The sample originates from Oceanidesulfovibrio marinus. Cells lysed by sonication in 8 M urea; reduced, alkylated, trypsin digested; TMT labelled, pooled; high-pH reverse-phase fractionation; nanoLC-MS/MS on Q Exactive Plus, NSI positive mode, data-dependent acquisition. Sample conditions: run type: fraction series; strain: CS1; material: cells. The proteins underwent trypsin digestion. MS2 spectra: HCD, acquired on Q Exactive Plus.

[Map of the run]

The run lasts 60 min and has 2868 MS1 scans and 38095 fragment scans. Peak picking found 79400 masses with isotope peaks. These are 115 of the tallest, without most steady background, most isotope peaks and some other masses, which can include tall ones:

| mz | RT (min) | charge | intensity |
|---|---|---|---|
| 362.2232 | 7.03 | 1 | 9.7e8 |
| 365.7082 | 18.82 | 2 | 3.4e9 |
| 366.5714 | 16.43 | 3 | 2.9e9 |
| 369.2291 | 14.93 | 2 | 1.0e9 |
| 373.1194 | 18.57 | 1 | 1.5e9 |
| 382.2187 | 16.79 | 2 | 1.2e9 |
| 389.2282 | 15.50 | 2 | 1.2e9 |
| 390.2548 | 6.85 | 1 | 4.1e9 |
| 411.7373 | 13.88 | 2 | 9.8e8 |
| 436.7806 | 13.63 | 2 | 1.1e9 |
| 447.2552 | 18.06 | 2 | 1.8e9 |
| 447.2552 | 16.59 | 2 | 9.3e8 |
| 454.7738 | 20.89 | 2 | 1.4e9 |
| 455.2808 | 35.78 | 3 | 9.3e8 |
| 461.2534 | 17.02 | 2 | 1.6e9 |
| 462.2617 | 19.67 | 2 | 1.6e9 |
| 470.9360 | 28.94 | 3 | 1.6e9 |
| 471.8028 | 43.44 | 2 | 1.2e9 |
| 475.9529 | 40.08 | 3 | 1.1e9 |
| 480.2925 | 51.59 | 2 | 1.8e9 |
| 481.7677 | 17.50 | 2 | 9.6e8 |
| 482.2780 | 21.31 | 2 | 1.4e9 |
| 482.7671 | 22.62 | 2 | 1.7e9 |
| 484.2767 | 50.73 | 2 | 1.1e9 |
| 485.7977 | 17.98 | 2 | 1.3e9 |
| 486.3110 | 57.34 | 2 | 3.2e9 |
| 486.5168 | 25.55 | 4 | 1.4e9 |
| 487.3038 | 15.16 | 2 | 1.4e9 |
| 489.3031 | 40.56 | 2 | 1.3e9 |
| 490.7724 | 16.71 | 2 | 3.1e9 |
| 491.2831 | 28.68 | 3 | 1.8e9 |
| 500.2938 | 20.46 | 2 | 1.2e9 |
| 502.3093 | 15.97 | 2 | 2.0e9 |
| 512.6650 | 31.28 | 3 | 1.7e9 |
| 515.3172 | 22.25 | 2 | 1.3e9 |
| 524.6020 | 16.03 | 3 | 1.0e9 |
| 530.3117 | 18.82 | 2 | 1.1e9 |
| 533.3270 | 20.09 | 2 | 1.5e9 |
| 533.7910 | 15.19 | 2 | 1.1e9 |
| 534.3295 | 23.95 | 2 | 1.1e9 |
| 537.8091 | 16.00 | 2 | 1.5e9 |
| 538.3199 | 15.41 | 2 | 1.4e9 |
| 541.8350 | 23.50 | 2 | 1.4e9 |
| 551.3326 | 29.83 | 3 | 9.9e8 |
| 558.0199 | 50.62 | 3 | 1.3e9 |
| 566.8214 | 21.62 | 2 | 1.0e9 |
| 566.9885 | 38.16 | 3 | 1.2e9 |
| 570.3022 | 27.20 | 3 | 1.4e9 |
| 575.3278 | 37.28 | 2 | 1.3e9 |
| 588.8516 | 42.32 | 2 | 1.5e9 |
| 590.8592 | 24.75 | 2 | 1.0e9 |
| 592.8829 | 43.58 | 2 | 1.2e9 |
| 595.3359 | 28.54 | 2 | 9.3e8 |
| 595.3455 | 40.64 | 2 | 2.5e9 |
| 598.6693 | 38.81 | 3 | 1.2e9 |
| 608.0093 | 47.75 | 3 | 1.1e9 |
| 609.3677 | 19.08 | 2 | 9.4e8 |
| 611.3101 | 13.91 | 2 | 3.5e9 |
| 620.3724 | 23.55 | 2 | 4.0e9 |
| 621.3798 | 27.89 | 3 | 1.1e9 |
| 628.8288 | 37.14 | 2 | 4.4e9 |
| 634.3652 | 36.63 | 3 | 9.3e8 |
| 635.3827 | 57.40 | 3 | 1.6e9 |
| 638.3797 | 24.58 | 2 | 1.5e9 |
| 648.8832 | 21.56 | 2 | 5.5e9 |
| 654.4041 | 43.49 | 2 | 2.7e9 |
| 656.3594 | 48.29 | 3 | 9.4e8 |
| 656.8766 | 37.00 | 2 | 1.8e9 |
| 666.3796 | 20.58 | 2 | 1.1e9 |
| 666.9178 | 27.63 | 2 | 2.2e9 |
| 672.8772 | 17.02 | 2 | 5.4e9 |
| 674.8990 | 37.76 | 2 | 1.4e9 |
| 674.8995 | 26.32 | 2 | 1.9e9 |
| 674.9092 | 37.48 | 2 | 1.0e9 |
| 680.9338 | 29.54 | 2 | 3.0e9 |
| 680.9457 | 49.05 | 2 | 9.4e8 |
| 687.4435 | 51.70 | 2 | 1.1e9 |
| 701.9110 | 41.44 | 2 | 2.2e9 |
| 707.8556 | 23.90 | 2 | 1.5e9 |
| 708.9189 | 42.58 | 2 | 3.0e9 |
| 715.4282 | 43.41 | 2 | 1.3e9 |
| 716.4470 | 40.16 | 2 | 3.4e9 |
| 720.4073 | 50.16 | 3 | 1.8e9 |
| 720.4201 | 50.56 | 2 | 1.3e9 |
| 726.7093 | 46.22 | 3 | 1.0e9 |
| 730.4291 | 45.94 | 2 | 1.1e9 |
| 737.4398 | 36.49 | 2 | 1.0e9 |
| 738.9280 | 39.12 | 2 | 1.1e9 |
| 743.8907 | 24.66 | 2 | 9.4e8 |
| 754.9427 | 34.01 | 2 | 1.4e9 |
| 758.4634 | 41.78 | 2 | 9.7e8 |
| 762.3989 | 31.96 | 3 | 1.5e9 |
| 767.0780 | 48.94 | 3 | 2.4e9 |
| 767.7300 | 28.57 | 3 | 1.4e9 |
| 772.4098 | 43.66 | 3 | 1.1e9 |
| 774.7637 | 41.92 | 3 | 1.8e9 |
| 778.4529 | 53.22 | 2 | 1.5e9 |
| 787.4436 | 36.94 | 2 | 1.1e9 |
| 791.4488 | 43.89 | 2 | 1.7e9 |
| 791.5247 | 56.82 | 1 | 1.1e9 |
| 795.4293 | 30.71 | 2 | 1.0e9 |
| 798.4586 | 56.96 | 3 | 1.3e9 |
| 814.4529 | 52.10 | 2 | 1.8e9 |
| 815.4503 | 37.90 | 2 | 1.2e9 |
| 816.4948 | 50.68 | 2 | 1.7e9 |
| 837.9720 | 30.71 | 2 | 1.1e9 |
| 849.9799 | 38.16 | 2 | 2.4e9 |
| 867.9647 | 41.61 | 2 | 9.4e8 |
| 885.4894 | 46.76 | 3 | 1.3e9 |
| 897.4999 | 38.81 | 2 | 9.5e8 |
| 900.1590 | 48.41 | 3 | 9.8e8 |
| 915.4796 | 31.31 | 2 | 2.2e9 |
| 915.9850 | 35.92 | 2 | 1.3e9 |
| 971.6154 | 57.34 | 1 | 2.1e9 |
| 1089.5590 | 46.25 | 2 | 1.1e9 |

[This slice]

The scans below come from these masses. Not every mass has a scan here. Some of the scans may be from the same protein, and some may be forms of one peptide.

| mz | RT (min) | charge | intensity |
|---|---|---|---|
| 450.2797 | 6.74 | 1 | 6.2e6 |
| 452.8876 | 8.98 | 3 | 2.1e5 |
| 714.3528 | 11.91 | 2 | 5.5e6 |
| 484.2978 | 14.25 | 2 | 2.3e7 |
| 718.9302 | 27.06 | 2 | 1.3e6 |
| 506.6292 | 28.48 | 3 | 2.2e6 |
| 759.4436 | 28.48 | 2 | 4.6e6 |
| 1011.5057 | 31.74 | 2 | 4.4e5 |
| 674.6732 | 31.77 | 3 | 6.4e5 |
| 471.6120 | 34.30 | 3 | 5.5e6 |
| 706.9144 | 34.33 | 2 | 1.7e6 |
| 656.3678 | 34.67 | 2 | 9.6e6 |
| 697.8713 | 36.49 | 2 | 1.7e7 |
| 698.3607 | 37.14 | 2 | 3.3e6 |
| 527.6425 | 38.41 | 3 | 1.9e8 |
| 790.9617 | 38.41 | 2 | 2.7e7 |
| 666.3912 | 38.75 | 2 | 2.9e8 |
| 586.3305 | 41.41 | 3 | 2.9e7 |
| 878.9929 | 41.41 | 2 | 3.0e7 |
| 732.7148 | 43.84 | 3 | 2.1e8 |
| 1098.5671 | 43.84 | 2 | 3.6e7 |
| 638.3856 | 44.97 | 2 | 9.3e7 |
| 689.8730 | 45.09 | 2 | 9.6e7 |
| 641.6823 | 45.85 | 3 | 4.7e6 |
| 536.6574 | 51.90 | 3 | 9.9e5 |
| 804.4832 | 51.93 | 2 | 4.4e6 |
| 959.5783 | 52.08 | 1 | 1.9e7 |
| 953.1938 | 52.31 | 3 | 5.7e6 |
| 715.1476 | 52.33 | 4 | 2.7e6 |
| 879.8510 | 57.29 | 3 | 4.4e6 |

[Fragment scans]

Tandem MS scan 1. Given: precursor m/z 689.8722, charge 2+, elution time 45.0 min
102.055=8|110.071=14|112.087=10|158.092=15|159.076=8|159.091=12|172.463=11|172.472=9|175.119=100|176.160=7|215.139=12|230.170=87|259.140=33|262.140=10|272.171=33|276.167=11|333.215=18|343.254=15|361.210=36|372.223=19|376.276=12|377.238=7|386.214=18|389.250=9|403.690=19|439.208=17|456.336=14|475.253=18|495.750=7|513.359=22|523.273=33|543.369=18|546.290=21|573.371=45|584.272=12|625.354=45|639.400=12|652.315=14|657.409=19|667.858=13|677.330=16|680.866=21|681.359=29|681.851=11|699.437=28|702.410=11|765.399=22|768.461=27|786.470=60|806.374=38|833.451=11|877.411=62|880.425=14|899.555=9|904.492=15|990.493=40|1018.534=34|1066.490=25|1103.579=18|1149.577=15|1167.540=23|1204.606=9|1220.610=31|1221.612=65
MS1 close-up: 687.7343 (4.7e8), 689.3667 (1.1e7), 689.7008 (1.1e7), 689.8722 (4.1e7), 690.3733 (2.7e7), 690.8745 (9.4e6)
Fragment ions: {"y1": 175.12, "y2": 276.17, "y3": 389.25, "y5": 573.37, "y6": 702.41, "y7": 833.45, "y8": 904.49, "y9": 1018.53, "b1": 361.21, "b2": 475.25, "b3": 546.29, "b4": 677.33, "b5": 806.37, "b6": 877.41, "b7": 990.49, "b8": 1103.58, "y1-NH3": 158.09, "y2-NH3": 259.14, "y3-NH3": 372.22, "a1": 333.22, "p-H2O 2+": 680.87, "p-NH3 2+": 681.36, "int. LT": 215.14, "immonium E": 102.06, "immonium R-NH3": 112.09, "cleaved tag": 230.17}
Call: [+229.1629]-MNAMEAILTR
Match confidence: 0.99

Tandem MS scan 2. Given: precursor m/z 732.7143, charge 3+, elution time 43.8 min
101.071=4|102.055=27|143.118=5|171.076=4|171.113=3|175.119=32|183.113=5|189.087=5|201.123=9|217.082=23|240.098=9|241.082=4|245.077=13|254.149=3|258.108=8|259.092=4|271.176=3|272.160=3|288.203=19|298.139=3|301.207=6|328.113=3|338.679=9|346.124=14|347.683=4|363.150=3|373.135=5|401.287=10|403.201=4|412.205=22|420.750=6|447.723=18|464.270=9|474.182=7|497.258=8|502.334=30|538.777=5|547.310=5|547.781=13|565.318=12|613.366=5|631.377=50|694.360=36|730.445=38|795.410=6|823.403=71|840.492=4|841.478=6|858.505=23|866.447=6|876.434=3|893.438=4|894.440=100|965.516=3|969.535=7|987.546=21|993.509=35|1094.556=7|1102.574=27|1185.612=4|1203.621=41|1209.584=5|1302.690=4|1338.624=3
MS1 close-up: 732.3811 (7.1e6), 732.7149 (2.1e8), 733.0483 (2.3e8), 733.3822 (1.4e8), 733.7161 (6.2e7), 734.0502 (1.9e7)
Fragment ions: {"y1": 175.12, "y2": 288.20, "y3": 401.29, "y4": 502.33, "y5": 631.38, "y6": 730.45, "y7": 858.51, "y8": 987.55, "y9": 1102.57, "y10": 1203.62, "y11": 1302.69, "b1": 301.21, "b2": 464.27, "b3": 565.32, "b4": 694.36, "b5": 823.40, "b6": 894.44, "b7": 993.51, "b8": 1094.56, "b9": 1209.58, "b10": 1338.62, "y2-NH3": 271.18, "y5-H2O": 613.37, "y7-H2O": 840.49, "y7-NH3": 841.48, "y7-H2O 2+": 420.75, "y8-H2O": 969.54, "y10-H2O": 1185.61, "b3-H2O": 547.31, "b6-H2O": 876.43, "a5": 795.41, "a6": 866.45, "a7": 965.52, "int. AV-CO": 143.12, "int. AV": 171.11, "int. VT-H2O": 183.11, "int. TD-CO": 189.09, "int. VT": 201.12, "int. TD": 217.08, "int. EQ-H2O": 240.10, "int. EE-H2O": 241.08, "int. DE": 245.08, "int. AVT-H2O": 254.15, "int. EQ": 258.11, "int. EE": 259.09, "int. AVT": 272.16, "int. TDE-H2O": 328.11, "int. TDE": 346.12, "int. DEQ": 373.14, "int. TDEQ": 474.18, "immonium Q": 101.07, "immonium E": 102.06}
Call: [+229.1629]-AYTEEAVTDEQVETLLR
Match confidence: 0.99

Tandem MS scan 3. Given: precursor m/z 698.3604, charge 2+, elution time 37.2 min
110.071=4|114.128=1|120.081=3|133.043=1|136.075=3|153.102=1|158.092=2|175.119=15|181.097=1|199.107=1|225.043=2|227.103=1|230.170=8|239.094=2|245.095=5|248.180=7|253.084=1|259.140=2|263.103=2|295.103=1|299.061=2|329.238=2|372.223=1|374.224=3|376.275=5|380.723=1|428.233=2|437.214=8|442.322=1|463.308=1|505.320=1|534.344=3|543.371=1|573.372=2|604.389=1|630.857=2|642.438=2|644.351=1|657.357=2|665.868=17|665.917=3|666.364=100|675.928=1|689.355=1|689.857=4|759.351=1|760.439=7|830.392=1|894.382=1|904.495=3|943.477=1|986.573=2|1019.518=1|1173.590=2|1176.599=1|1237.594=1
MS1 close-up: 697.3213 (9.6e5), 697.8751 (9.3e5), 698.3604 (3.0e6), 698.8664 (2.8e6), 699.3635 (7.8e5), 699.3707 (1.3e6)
Fragment ions: {"y1": 175.12, "y5": 573.37, "y8": 904.50, "y9": 1019.52, "b6": 894.38, "y1-NH3": 158.09, "y2-NH3": 259.14, "y3-NH3": 372.22, "b2-CH4SO": 428.23, "b5-CH4SO": 759.35, "b6-CH4SO": 830.39, "b7-CH4SO": 943.48, "p-CH4SO 2+": 666.36, "p-H2O 2+": 689.36, "cleaved tag": 230.17}
Call: [+229.1629]-M[+15.9949]DAMEAILTR
Match confidence: 0.90

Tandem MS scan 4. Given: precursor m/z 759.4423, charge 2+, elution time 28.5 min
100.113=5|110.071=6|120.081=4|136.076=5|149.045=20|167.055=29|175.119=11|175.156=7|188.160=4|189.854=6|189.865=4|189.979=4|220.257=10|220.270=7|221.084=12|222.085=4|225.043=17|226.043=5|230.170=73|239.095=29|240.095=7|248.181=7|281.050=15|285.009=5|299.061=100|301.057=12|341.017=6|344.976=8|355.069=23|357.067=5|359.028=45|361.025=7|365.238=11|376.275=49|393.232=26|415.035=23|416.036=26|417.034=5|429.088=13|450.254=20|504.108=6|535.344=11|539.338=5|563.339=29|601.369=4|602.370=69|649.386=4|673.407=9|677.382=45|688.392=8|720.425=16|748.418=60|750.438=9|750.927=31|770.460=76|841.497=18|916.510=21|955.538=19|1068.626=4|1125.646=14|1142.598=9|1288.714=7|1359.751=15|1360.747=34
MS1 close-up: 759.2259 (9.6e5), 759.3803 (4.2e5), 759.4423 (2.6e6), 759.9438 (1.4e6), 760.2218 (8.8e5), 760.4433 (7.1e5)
Fragment ions: {"y1": 376.28, "y3": 602.37, "y4": 673.41, "y5": 770.46, "y6": 841.50, "y7": 955.54, "y8": 1068.63, "y9": 1125.65, "b1": 393.23, "b2": 450.25, "b3": 563.34, "b4": 677.38, "b5": 748.42, "b7": 916.51, "b9": 1142.60, "a1": 365.24, "a3": 535.34, "a4": 649.39, "a5": 720.43, "p-H2O 2+": 750.44, "p-NH3 2+": 750.93, "immonium Y": 136.08, "cleaved tag": 230.17}
Call: [+229.1629]-YGINAPAPEK[+229.1629]
Match confidence: 0.99

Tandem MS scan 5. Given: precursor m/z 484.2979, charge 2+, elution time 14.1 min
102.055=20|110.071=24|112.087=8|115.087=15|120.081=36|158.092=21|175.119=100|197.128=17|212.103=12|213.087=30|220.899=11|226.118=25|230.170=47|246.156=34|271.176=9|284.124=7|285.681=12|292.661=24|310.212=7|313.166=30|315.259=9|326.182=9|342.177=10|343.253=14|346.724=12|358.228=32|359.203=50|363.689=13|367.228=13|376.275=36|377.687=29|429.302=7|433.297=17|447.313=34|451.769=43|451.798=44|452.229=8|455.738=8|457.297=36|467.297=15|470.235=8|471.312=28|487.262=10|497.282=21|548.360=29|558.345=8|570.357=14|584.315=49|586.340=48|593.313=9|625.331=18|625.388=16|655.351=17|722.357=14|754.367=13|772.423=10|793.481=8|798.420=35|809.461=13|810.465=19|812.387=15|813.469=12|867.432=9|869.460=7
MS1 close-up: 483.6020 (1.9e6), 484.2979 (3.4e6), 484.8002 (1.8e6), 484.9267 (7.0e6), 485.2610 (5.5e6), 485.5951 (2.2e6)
Fragment ions: {"y1": 175.12, "y2": 246.16, "y5": 497.28, "b1": 343.25, "b2": 471.31, "b4": 625.39, "b6": 793.48, "y1-NH3": 158.09, "y3-NH3": 326.18, "a1": 315.26, "int. GPA": 226.12, "immonium R-NH3": 112.09, "cleaved tag": 230.17}
Call: [+229.1629]-IQPGPAR
Match confidence: 0.75
Other possibilities: anything else (0.25)
Probably mixed in: [+229.1629]-QVEPDAPQPSR, charge 3, m/z 484.93; its peaks: y3 359.20, b2 457.30, y4 487.26, y5 584.32, b3 586.34, y6 655.35, b5 798.42, y8 867.43, b6 869.46

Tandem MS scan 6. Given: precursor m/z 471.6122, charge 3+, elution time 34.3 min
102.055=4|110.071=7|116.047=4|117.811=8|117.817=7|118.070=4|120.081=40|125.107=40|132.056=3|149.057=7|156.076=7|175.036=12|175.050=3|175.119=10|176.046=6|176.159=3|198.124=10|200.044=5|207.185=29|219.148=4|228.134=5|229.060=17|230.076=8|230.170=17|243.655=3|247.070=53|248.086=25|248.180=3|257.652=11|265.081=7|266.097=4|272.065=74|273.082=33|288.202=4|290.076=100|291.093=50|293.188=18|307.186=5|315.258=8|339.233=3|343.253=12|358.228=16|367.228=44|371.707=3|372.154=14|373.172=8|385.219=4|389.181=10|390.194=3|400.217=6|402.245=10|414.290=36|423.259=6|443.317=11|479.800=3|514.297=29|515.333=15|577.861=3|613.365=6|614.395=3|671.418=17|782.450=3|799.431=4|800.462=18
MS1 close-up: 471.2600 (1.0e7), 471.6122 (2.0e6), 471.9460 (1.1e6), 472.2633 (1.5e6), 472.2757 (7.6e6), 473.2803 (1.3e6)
Fragment ions: {"y1": 175.12, "y2": 288.20, "y3": 402.25, "y4": 515.33, "y5": 614.40, "y6": 671.42, "y7": 800.46, "b1": 367.23, "b2": 514.30, "b2 2+": 257.65, "b3": 613.37, "b3 2+": 307.19, "b4 2+": 371.71, "b5": 799.43, "b5 2+": 400.22, "y3-NH3": 385.22, "y7-H2O": 782.45, "a1": 339.23, "immonium E": 102.06, "immonium H": 110.07, "immonium F": 120.08, "cleaved tag": 230.17}
Call: [+229.1629]-HFVEGVINLR
Match confidence: 0.99

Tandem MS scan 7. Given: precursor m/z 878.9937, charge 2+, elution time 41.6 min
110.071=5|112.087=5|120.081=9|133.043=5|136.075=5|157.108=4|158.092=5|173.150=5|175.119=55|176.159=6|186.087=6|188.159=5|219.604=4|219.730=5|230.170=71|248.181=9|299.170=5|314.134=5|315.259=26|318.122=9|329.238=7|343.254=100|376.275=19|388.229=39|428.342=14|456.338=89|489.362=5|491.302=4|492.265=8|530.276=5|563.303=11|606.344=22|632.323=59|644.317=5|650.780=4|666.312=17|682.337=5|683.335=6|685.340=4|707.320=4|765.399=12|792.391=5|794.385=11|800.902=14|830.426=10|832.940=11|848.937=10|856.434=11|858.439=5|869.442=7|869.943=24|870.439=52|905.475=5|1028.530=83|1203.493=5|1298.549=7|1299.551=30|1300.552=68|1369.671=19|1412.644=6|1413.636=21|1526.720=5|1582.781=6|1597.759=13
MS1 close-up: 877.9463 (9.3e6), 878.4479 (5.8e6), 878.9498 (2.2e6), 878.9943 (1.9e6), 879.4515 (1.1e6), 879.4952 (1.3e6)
Fragment ions: {"y1": 175.12, "b3": 530.28, "b4": 644.32, "y1-H2O": 157.11, "y1-NH3": 158.09, "immonium R-NH3": 112.09, "cleaved tag": 230.17}
Call: [+229.1629]-GNENIETLVAGGVVR
Match confidence: 0.60
Other possibilities: anything else (0.40)

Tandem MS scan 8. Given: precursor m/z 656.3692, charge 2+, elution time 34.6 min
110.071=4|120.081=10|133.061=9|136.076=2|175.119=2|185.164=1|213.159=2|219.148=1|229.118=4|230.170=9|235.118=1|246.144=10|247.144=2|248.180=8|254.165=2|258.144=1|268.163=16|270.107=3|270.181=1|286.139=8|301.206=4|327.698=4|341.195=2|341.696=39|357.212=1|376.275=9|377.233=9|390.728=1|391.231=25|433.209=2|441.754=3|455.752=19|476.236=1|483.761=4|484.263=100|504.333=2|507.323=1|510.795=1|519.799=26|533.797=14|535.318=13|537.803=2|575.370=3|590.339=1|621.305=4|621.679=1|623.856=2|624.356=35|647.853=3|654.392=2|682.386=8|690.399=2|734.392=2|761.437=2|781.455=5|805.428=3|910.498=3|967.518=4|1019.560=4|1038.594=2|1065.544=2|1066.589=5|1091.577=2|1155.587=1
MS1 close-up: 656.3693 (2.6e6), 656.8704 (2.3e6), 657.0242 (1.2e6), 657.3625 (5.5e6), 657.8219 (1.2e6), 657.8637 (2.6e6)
Fragment ions: {"y1": 133.06, "y2": 246.14, "b1": 301.21, "b3": 535.32, "b4": 682.39, "b5": 781.46, "b5 2+": 391.23, "b6": 910.50, "b6 2+": 455.75, "b7": 967.52, "b7 2+": 484.26, "b8": 1066.59, "b8 2+": 533.80, "b9 2+": 590.34, "y2-NH3": 229.12, "a3": 507.32, "a4": 654.39, "a8": 1038.59, "p-NH3 2+": 647.85, "int. VI-CO": 185.16, "int. VI": 213.16, "int. FV-CO": 219.15, "int. PH": 235.12, "int. FV": 247.14, "int. GVI": 270.18, "int. VEG": 286.14, "int. FVEG": 433.21, "immonium H": 110.07, "immonium F": 120.08, "cleaved tag": 230.17}
Call: [+229.1629]-APHFVEGVIN
Match confidence: 0.99

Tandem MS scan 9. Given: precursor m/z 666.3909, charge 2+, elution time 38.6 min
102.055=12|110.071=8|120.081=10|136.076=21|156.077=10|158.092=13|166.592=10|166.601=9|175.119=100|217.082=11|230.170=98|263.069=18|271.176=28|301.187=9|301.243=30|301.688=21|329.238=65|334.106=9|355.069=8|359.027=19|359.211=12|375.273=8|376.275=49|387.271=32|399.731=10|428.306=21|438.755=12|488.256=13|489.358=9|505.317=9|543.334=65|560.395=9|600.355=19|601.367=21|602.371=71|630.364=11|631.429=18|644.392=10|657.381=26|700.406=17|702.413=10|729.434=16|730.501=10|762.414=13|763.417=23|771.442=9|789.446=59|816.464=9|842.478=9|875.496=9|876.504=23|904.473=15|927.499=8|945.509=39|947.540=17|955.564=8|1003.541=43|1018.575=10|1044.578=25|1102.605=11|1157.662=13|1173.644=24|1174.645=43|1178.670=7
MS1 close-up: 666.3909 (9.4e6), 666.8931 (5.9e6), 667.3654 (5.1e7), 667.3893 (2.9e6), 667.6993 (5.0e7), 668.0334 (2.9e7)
Fragment ions: {"y1": 175.12, "y3": 387.27, "y6": 702.41, "y7": 789.45, "y8": 904.47, "y9": 1003.54, "b1": 329.24, "b2": 428.31, "b3": 543.33, "b4": 630.36, "b5": 729.43, "b6": 816.46, "b7": 945.51, "b8": 1044.58, "b9": 1157.66, "y1-NH3": 158.09, "y2-NH3": 271.18, "y7-H2O": 771.44, "b7-H2O": 927.50, "a1": 301.24, "a4": 602.37, "p-H2O 2+": 657.38, "int. SE": 217.08, "immonium E": 102.06, "cleaved tag": 230.17}
Call: [+229.1629]-VVDSVSEVLR
Match confidence: 0.99

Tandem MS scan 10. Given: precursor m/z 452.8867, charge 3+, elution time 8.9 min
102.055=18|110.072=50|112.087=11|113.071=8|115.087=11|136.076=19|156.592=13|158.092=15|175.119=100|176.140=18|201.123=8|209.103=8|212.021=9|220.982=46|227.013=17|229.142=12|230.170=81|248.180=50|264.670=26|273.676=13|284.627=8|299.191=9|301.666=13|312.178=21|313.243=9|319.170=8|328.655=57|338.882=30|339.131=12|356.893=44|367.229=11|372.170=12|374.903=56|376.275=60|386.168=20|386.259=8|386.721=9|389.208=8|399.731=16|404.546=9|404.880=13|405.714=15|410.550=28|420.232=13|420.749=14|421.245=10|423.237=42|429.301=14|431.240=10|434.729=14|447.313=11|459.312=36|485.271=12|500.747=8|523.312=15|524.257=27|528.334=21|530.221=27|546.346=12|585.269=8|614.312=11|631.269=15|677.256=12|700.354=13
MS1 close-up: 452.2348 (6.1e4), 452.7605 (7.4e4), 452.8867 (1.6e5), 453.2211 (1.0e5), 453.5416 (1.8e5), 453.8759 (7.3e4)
Fragment ions: none made
Call: no confident match

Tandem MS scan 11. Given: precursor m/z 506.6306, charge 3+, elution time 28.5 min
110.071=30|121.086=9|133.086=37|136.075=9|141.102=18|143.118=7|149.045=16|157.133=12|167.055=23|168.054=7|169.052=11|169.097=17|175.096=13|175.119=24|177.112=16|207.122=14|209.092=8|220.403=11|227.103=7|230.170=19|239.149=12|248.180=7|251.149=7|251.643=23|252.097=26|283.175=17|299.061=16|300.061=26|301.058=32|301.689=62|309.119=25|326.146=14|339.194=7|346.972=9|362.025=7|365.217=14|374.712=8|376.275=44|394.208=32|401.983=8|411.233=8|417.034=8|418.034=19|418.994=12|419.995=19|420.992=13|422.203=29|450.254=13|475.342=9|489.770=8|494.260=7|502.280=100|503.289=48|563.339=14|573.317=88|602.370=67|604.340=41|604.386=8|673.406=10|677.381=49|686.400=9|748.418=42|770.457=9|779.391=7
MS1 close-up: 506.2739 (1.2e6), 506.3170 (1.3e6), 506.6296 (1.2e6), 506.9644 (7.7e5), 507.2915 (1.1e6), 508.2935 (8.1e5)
The same neutral mass as scan 4, in a different charge state and at about the same time. Shared peaks include scan 4's b2, b3, b4, b5, y1, y3, y4 and y5.
Fragment ions: {"y1": 376.28, "y3": 602.37, "y3 2+": 301.69, "y4": 673.41, "y5": 770.46, "b2": 450.25, "b3": 563.34, "b4": 677.38, "b5": 748.42, "immonium Y": 136.08, "cleaved tag": 230.17}
Call: [+229.1629]-YGINAPAPEK[+229.1629]
Match confidence: 0.99

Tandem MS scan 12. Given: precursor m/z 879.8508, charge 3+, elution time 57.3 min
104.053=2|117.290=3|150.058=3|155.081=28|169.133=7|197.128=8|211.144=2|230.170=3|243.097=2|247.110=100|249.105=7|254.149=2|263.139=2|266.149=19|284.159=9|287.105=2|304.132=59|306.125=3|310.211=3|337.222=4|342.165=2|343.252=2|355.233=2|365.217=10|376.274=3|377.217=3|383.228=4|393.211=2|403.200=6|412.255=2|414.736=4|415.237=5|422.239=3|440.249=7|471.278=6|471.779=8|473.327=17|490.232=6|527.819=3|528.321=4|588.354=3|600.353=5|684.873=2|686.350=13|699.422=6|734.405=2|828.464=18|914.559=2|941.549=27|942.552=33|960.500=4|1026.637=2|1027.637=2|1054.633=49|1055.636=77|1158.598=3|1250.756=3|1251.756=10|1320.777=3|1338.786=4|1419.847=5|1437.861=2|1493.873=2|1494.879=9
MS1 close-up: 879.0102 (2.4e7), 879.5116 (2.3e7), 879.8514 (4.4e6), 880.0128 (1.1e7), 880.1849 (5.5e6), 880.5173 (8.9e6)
Fragment ions: {"y1": 376.27, "y2": 473.33, "y3": 588.35, "b6": 960.50, "b8": 1158.60, "y7-NH3": 941.55, "y7-NH3 2+": 471.28, "immonium M": 104.05, "cleaved tag": 230.17}
Call: [+229.1629]-QIMQETPTPIVIVSGLLDPK[+229.1629]
Match confidence: 0.90

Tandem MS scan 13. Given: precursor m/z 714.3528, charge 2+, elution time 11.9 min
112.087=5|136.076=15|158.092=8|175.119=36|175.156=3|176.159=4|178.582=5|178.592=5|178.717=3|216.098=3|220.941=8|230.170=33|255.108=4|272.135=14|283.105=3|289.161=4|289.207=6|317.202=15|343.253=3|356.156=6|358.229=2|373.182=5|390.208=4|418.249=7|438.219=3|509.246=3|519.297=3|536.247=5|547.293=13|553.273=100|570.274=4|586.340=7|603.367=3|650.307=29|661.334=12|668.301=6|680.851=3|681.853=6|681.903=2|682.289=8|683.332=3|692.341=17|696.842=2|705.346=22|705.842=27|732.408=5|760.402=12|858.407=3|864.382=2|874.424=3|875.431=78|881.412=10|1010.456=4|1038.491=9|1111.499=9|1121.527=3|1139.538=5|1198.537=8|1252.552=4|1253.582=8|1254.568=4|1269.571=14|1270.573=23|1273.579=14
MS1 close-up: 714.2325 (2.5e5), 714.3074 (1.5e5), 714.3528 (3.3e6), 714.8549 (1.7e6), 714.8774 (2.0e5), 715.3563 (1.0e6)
Fragment ions: {"y1": 175.12, "y2": 289.16, "y3": 390.21, "y4": 553.27, "y5": 668.30, "y7": 881.41, "y8": 1010.46, "y9": 1111.50, "b1": 317.20, "b2": 418.25, "b3": 547.29, "b4": 661.33, "b5": 760.40, "b6": 875.43, "b7": 1038.49, "b8": 1139.54, "b9": 1253.58, "y1-NH3": 158.09, "y2-NH3": 272.14, "y3-NH3": 373.18, "y4-NH3": 536.25, "y7-NH3": 864.38, "b6-NH3": 858.41, "b8-H2O": 1121.53, "a1": 289.21, "a3": 519.30, "a5": 732.41, "p-H2O 2+": 705.35, "p-NH3 2+": 705.84, "int. TN": 216.10, "immonium R-NH3": 112.09, "immonium Y": 136.08, "cleaved tag": 230.17}
Call: [+229.1629]-STENVDYTNR
Match confidence: 0.99

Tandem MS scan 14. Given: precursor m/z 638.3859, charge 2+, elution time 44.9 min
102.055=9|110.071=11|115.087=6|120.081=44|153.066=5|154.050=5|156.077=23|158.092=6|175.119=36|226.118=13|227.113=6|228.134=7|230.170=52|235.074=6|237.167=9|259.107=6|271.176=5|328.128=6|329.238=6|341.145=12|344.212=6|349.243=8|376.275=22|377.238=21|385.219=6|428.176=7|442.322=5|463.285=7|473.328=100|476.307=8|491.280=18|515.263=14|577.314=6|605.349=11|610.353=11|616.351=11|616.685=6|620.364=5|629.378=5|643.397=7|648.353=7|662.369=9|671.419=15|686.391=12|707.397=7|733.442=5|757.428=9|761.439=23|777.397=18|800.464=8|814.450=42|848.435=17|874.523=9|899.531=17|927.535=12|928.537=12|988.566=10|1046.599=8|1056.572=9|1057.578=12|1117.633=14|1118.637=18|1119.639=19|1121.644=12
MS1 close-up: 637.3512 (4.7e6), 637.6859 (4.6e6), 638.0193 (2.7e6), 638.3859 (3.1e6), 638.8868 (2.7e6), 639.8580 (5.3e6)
Compared with scan 6, the neutral mass is about 137.06 Da lighter. Recurring here: scan 6's y1, y6 and y7. Shifted by that mass: scan 6's b2 to 377.24 (b1 here), b3 to 476.31 (b2 here), b5 to 662.37 (b4 here).
Fragment ions: {"y1": 175.12, "y6": 671.42, "y7": 800.46, "y8": 899.53, "b1": 377.24, "b2": 476.31, "b3": 605.35, "b4": 662.37, "b5": 761.44, "b6": 874.52, "b7": 988.57, "y1-NH3": 158.09, "y2-NH3": 271.18, "y3-NH3": 385.22, "a1": 349.24, "a5": 733.44, "p-H2O 2+": 629.38, "immonium E": 102.06, "immonium F": 120.08, "cleaved tag": 230.17}
Call: [+229.1629]-FVEGVINLR
Match confidence: 0.99

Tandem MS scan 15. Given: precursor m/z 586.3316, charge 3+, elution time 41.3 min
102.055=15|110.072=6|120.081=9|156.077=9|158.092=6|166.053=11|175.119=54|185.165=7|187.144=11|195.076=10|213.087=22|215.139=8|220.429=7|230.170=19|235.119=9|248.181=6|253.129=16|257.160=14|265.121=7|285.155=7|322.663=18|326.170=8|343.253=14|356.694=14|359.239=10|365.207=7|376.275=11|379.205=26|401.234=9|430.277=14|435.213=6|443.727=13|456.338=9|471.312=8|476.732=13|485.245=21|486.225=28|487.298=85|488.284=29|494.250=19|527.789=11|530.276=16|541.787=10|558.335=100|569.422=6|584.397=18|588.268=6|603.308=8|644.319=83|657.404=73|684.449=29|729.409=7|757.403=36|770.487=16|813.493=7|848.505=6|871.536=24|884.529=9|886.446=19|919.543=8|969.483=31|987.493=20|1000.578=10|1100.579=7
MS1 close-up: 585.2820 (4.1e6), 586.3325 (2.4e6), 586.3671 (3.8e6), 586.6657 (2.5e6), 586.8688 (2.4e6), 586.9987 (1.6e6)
Fragment ions: {"y1": 175.12, "y4": 430.28, "y5": 487.30, "y6": 558.34, "y7": 657.40, "y8": 770.49, "y9": 871.54, "y10": 1000.58, "b2": 401.23, "b3": 530.28, "b4": 644.32, "b5": 757.40, "b6": 886.45, "b7": 987.49, "b8": 1100.58, "y1-NH3": 158.09, "y2-NH3": 257.16, "b7-H2O": 969.48, "a5": 729.41, "int. TL-CO": 187.14, "int. TL": 215.14, "int. VAGG": 285.16, "immonium E": 102.06, "cleaved tag": 230.17}
Call: [+229.1629]-GNENIETLVAGGVVR
Match confidence: 0.99
Probably mixed in: [+229.1629]-LLLDEAIR, charge 2, m/z 586.37; its peaks: y3 359.24, b2 456.34, y4 488.28, b3 569.42, y5 603.31, b4 684.45, b5 813.49, b6 884.53

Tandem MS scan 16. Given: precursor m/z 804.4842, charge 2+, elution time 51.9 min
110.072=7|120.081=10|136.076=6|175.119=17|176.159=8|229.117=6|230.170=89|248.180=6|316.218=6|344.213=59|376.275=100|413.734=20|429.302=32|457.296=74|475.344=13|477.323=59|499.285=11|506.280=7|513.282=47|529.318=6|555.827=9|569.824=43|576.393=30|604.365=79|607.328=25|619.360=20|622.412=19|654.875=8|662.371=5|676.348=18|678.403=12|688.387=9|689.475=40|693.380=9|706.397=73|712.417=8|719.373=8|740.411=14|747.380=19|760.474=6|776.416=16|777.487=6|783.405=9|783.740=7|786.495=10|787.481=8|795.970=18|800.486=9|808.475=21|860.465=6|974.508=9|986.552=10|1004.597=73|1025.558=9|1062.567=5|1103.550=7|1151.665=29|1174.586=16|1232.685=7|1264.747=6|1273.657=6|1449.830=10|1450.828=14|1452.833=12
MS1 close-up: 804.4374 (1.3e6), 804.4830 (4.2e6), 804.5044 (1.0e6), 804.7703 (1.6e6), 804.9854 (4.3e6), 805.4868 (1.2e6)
Fragment ions: {"y1": 376.28, "y2": 475.34, "y3": 622.41, "y5": 808.48, "y7": 1004.60, "y8": 1151.67, "y9": 1264.75, "b1": 344.21, "b2": 457.30, "b3": 604.37, "b5": 800.49, "b7": 986.55, "b9": 1232.69, "a1": 316.22, "a2": 429.30, "p-NH3 2+": 795.97, "immonium F": 120.08, "cleaved tag": 230.17}
Call: [+229.1629]-NIFPVGEFVK[+229.1629]
Match confidence: 0.99
Probably mixed in: [+229.1629]-RPEVDAQLVAENIAMQLER, charge 3, m/z 804.44; its peaks: y1 175.12, y5 676.35, y6 747.38, y7 860.47, y8 974.51, b7 1025.56, y9 1103.55, y10 1174.59, y11 1273.66

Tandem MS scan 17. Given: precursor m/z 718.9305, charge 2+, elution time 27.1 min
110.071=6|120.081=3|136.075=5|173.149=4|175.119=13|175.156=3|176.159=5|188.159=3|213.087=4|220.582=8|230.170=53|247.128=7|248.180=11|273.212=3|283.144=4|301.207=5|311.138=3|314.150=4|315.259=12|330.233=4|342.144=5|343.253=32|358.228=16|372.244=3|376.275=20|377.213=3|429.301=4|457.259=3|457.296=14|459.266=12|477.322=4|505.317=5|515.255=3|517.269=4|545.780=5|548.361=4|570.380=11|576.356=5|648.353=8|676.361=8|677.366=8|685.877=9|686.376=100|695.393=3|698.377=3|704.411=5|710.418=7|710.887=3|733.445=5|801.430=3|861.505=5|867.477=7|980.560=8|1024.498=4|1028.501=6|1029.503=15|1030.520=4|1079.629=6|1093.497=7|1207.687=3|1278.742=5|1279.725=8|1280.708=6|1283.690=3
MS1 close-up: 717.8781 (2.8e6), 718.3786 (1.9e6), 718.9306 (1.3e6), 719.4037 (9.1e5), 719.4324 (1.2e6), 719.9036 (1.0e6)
Fragment ions: {"y1": 376.28, "y2": 505.32, "y3": 576.36, "y4": 704.41, "y5": 867.48, "y6": 980.56, "y7": 1079.63, "b1": 358.23, "b2": 457.30, "b3": 570.38, "b4": 733.45, "b5": 861.51, "a1": 330.23, "a2": 429.30, "p-NH3 2+": 710.42, "immonium Y": 136.08, "cleaved tag": 230.17}
Call: [+229.1629]-QVLYQAEK[+229.1629]
Match confidence: 0.99

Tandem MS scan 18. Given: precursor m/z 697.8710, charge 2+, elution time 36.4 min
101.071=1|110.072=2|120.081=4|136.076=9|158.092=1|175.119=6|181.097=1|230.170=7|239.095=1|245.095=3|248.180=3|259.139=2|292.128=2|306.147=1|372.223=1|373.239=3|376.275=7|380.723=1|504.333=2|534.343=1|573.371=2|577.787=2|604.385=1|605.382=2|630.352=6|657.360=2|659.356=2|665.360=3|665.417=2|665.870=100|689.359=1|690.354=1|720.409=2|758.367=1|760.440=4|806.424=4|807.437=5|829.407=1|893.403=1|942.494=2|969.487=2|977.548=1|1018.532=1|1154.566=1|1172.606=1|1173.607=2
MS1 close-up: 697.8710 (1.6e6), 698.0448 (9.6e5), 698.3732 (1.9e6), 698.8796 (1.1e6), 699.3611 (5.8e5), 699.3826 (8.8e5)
Relative to scan 1, the neutral mass is about 16.00 Da heavier. Recurring here: scan 1's y1, y5 and y9. Shifted by that mass: that scan's b6 to 893.40.
Fragment ions: {"y1": 175.12, "y5": 573.37, "y9": 1018.53, "b6": 893.40, "y1-NH3": 158.09, "y2-NH3": 259.14, "y3-NH3": 372.22, "b5-CH4SO": 758.37, "b6-CH4SO": 829.41, "b7-CH4SO": 942.49, "p-CH4SO 2+": 665.87, "p-NH3 2+": 689.36, "cleaved tag": 230.17}
Call: [+229.1629]-M[+15.9949]NAMEAILTR
Match confidence: 0.85
Other possibilities: anything else (0.15)

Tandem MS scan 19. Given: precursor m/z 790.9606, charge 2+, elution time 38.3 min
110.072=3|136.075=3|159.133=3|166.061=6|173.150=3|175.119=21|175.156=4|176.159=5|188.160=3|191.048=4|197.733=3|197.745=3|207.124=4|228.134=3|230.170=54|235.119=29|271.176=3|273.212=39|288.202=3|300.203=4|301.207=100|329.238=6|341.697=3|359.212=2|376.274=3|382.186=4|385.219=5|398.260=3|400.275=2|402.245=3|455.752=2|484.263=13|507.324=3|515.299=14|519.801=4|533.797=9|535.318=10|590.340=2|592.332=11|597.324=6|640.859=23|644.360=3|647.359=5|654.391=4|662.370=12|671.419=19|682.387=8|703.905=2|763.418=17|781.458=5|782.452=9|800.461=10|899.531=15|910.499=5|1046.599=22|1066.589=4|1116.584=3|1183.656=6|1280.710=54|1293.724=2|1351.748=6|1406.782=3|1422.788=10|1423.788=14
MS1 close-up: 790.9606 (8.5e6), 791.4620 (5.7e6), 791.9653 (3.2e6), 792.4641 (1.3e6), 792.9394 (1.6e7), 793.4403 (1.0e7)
Compared with scan 6, this peptide measures about 168.09 Da heavier. The peaks in common include scan 6's y1, y2, y3, y6 and y7. Moved by the same mass, divided by the ion's charge: scan 6's b1 to 535.32 (b3 here), b2 to 682.39 (b4 here), b3 to 781.46 (b5 here), b4 2+ to 455.75 (b6 2+ here), b5 2+ to 484.26 (b7 2+ here).
Fragment ions: {"y1": 175.12, "y2": 288.20, "y3": 402.25, "y6": 671.42, "y7": 800.46, "y8": 899.53, "y9": 1046.60, "y10": 1183.66, "y10 2+": 592.33, "y11": 1280.71, "y11 2+": 640.86, "b1": 301.21, "b2": 398.26, "b3": 535.32, "b4": 682.39, "b5": 781.46, "b6": 910.50, "b6 2+": 455.75, "b7 2+": 484.26, "b8": 1066.59, "b8 2+": 533.80, "b9 2+": 590.34, "b10": 1293.72, "b10 2+": 647.36, "b11 2+": 703.91, "y2-NH3": 271.18, "y3-NH3": 385.22, "y6-NH3": 654.39, "a1": 273.21, "a3": 507.32, "p-NH3 2+": 782.45, "int. PH-CO": 207.12, "int. IN": 228.13, "int. PH": 235.12, "int. PHF": 382.19, "immonium H": 110.07, "cleaved tag": 230.17}
Call: [+229.1629]-APHFVEGVINLR
Match confidence: 0.99

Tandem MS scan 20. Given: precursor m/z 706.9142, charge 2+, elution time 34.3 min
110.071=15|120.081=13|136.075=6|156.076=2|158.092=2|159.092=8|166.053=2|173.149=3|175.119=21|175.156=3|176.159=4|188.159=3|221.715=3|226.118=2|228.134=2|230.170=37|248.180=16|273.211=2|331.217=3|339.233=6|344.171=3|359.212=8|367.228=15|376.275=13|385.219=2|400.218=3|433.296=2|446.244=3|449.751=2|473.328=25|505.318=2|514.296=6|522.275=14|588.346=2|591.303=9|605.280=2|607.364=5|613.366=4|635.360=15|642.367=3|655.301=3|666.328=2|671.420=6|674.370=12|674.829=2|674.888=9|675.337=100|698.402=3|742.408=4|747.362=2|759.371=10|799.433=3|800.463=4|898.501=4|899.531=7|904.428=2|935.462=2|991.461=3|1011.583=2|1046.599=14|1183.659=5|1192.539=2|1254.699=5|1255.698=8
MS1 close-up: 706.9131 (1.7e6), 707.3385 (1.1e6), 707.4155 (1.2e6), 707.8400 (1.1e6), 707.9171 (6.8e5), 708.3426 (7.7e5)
Same neutral mass as scan 6, in a different charge state and at about the same time. The peaks in common include scan 6's b1, b2, b3, b5, b5 2+, y1, y6 and y7.
Fragment ions: {"y1": 175.12, "y6": 671.42, "y7": 800.46, "y8": 899.53, "y9": 1046.60, "b1": 367.23, "b2": 514.30, "b3": 613.37, "b4": 742.41, "b5": 799.43, "b5 2+": 400.22, "b6": 898.50, "b6 2+": 449.75, "b7": 1011.58, "y1-NH3": 158.09, "y3-NH3": 385.22, "a1": 339.23, "p-NH3 2+": 698.40, "immonium H": 110.07, "immonium F": 120.08, "cleaved tag": 230.17}
Call: [+229.1629]-HFVEGVINLR
Match confidence: 0.99

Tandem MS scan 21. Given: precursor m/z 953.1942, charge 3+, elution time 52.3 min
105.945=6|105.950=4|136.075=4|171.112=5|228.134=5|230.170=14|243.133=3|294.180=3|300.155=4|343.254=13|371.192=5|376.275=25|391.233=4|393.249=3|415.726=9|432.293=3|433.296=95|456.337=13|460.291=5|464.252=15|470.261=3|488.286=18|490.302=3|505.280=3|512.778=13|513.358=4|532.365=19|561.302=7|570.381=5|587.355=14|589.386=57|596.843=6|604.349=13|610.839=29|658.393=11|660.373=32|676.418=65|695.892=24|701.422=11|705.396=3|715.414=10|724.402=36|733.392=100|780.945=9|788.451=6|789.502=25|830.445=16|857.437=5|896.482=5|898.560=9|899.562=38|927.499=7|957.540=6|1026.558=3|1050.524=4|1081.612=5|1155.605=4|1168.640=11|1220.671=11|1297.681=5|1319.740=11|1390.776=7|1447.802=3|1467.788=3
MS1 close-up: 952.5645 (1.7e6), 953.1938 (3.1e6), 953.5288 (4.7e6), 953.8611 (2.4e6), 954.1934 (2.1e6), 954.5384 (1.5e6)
Fragment ions: {"y1": 376.28, "y2": 433.30, "y3": 532.37, "y4": 589.39, "y5": 676.42, "y6": 789.50, "y8": 1081.61, "y9": 1168.64, "y10": 1297.68, "y12": 1467.79, "b3": 505.28, "b4": 604.35, "b5": 733.39, "b6": 830.45, "b7": 927.50, "b10": 1220.67, "b11": 1319.74, "b12": 1390.78, "b13": 1447.80, "a5": 705.40, "int. VA": 171.11, "int. VAG": 228.13, "int. LE": 243.13, "int. PPV": 294.18, "int. GLE": 300.16, "int. AGLE": 371.19, "int. PPPV": 391.23, "int. PPVV": 393.25, "int. PPPPV": 488.29, "int. PPPVV": 490.30, "int. PPPPVV": 587.36, "immonium Y": 136.08, "cleaved tag": 230.17}
Call: [+229.1629]-SSTVEPPPPVVAGLESEYISGVGK[+229.1629]
Match confidence: 0.99

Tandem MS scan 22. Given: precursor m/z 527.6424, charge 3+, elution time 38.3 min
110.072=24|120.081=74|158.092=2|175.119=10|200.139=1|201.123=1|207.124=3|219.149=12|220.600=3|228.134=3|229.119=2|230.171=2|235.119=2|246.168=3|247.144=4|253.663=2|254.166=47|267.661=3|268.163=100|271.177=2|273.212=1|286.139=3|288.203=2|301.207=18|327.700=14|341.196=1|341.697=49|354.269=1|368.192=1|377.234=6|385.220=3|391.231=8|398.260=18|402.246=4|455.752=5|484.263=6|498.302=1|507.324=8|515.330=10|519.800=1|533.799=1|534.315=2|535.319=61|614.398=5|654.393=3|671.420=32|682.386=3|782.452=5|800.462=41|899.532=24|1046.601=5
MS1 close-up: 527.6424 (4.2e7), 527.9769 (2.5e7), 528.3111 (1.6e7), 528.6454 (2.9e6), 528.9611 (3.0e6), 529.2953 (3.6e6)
Same neutral mass as scan 19, in a different charge state and at about the same time. Shared peaks include scan 19's b8 2+, y1, y2, y3, y6, y7, y8 and y9.
Fragment ions: {"y1": 175.12, "y2": 288.20, "y3": 402.25, "y4": 515.33, "y5": 614.40, "y6": 671.42, "y7": 800.46, "y8": 899.53, "y9": 1046.60, "b1": 301.21, "b2": 398.26, "b3": 535.32, "b3 2+": 268.16, "b4": 682.39, "b4 2+": 341.70, "b5 2+": 391.23, "b6 2+": 455.75, "b7 2+": 484.26, "b8 2+": 533.80, "y1-NH3": 158.09, "y2-NH3": 271.18, "y3-NH3": 385.22, "y4-NH3": 498.30, "y6-NH3": 654.39, "y6-NH3 2+": 327.70, "y7-H2O": 782.45, "a1": 273.21, "a3": 507.32, "int. IN-CO": 200.14, "int. VE-CO": 201.12, "int. PH-CO": 207.12, "int. FV-CO": 219.15, "int. IN": 228.13, "int. VE": 229.12, "int. PH": 235.12, "int. FV": 247.14, "int. VEG": 286.14, "immonium H": 110.07, "immonium F": 120.08, "cleaved tag": 230.17}
Call: [+229.1629]-APHFVEGVINLR
Match confidence: 0.99

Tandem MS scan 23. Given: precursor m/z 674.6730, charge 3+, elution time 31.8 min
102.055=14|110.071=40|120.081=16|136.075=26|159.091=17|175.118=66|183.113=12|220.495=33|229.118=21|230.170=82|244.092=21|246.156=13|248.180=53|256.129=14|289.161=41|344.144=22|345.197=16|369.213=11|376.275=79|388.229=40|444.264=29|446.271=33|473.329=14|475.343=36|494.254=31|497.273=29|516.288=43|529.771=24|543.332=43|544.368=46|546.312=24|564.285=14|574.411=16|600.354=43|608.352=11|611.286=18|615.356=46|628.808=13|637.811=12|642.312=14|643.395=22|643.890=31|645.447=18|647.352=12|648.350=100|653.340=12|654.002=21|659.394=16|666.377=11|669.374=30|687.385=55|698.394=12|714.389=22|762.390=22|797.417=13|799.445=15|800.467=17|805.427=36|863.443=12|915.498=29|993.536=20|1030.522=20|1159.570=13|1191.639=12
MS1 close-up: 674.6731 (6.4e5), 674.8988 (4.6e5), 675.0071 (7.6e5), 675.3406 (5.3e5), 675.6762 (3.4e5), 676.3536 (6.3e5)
Fragment ions: {"y1": 175.12, "y2": 289.16, "y3": 388.23, "y4": 516.29, "y5": 615.36, "y6": 762.39, "y7": 863.44, "b1": 345.20, "b2": 444.26, "b3": 543.33, "b4": 600.35, "b5": 687.39, "b6": 800.47, "b7": 915.50, "b8": 1030.52, "b9": 1159.57, "y6-CH4SO": 698.39, "y7-CH4SO": 799.45, "b5-H2O": 669.37, "a5": 659.39, "p-CH4SO 3+": 653.34, "int. LDD": 344.14, "immonium E": 102.06, "cleaved tag": 230.17}
Call: [+229.1629]-DVVGSLDDETM[+15.9949]VQVNR
Match confidence: 0.99

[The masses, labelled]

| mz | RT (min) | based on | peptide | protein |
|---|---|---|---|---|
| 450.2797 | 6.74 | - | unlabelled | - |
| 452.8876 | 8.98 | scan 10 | unlabelled | - |
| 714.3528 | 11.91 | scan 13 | [+229.1629]-STENVDYTNR | DeoR family transcriptional regulator (A0A6P1ZE29) |
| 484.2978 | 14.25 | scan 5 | [+229.1629]-IQPGPAR (uncertain) | cheB, if the peptide is right |
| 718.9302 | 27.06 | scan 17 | [+229.1629]-QVLYQAEK[+229.1629] | DeoR family transcriptional regulator (A0A6P1ZE29) |
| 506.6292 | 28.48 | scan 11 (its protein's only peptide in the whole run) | [+229.1629]-YGINAPAPEK[+229.1629] | Uncharacterized protein (A0ABX6NHK8) (rests on one peptide) |
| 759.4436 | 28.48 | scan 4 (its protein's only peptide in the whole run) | [+229.1629]-YGINAPAPEK[+229.1629] | Uncharacterized protein (A0ABX6NHK8) (rests on one peptide) |
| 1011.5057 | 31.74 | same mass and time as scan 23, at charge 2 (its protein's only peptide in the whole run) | [+229.1629]-DVVGSLDDETM[+15.9949]VQVNR | Type II toxin-antitoxin system PemK/MazF family toxin (A0ABX6NHC3) (rests on one peptide) |
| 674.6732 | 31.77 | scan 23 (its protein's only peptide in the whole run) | [+229.1629]-DVVGSLDDETM[+15.9949]VQVNR | Type II toxin-antitoxin system PemK/MazF family toxin (A0ABX6NHC3) (rests on one peptide) |
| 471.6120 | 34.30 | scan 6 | [+229.1629]-HFVEGVINLR | Chemotaxis protein CheW (A0A6P1ZIQ1) |
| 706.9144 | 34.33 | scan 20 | [+229.1629]-HFVEGVINLR | Chemotaxis protein CheW (A0A6P1ZIQ1) |
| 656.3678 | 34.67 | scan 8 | [+229.1629]-APHFVEGVIN | Chemotaxis protein CheW (A0A6P1ZIQ1) |
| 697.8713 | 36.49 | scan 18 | [+229.1629]-M[+15.9949]NAMEAILTR | Nitroreductase family protein (A0ABX6NC07) |
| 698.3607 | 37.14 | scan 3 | [+229.1629]-M[+15.9949]DAMEAILTR | Nitroreductase family protein (A0ABX6NC07) (or a close relative) |
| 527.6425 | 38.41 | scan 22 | [+229.1629]-APHFVEGVINLR | Chemotaxis protein CheW (A0A6P1ZIQ1) |
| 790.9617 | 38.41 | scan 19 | [+229.1629]-APHFVEGVINLR | Chemotaxis protein CheW (A0A6P1ZIQ1) |
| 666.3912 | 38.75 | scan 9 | [+229.1629]-VVDSVSEVLR | Chemotaxis protein CheW (A0A6P1ZIQ1) |
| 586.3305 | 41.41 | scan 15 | [+229.1629]-GNENIETLVAGGVVR | DeoR family transcriptional regulator (A0A6P1ZE29) |
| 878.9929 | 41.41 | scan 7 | [+229.1629]-GNENIETLVAGGVVR (uncertain) | DeoR family transcriptional regulator (A0A6P1ZE29), if the peptide is right |
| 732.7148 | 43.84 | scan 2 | [+229.1629]-AYTEEAVTDEQVETLLR | Nitroreductase family protein (A0ABX6NC07) |
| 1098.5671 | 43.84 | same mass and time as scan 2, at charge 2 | [+229.1629]-AYTEEAVTDEQVETLLR | Nitroreductase family protein (A0ABX6NC07) |
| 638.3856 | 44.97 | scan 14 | [+229.1629]-FVEGVINLR | Chemotaxis protein CheW (A0A6P1ZIQ1) |
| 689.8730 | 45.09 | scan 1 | [+229.1629]-MNAMEAILTR | Nitroreductase family protein (A0ABX6NC07) |
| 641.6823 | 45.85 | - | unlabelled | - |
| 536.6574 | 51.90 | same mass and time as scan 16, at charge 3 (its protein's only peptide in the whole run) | [+229.1629]-NIFPVGEFVK[+229.1629] | 2-oxoglutarate oxidoreductase (A0A6P1ZJG0) (rests on one peptide) |
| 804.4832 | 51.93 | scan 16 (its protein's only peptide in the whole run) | [+229.1629]-NIFPVGEFVK[+229.1629] | 2-oxoglutarate oxidoreductase (A0A6P1ZJG0) (rests on one peptide) |
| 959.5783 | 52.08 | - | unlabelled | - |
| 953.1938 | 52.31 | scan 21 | [+229.1629]-SSTVEPPPPVVAGLESEYISGVGK[+229.1629] | Chemotaxis protein CheW (A0A6P1ZIQ1) |
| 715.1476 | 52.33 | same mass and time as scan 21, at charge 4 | [+229.1629]-SSTVEPPPPVVAGLESEYISGVGK[+229.1629] | Chemotaxis protein CheW (A0A6P1ZIQ1) |
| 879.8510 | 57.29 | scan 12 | [+229.1629]-QIMQETPTPIVIVSGLLDPK[+229.1629] | cheB |

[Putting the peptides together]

- Scans 1, 2, 3 and 18: 3 peptides of Nitroreductase family protein (E8L03_03980, A0ABX6NC07). These scans cover residues 1-10 and 15-31 of its 170 residues. 1 of the peptides could also come from a close relative.
- Scans 6, 8, 9, 14, 19, 20, 21 and 22: 6 peptides of Chemotaxis protein CheW (DQK91_06720, A0A6P1ZIQ1). These scans cover residues 48-59, 98-107 and 110-133 of its 159 residues.
- Scans 13, 15 and 17: 3 peptides of DeoR family transcriptional regulator (DQK91_16800, A0A6P1ZE29). These scans cover residues 52-69 and 122-136 of its 249 residues. Scan 7 may belong here too.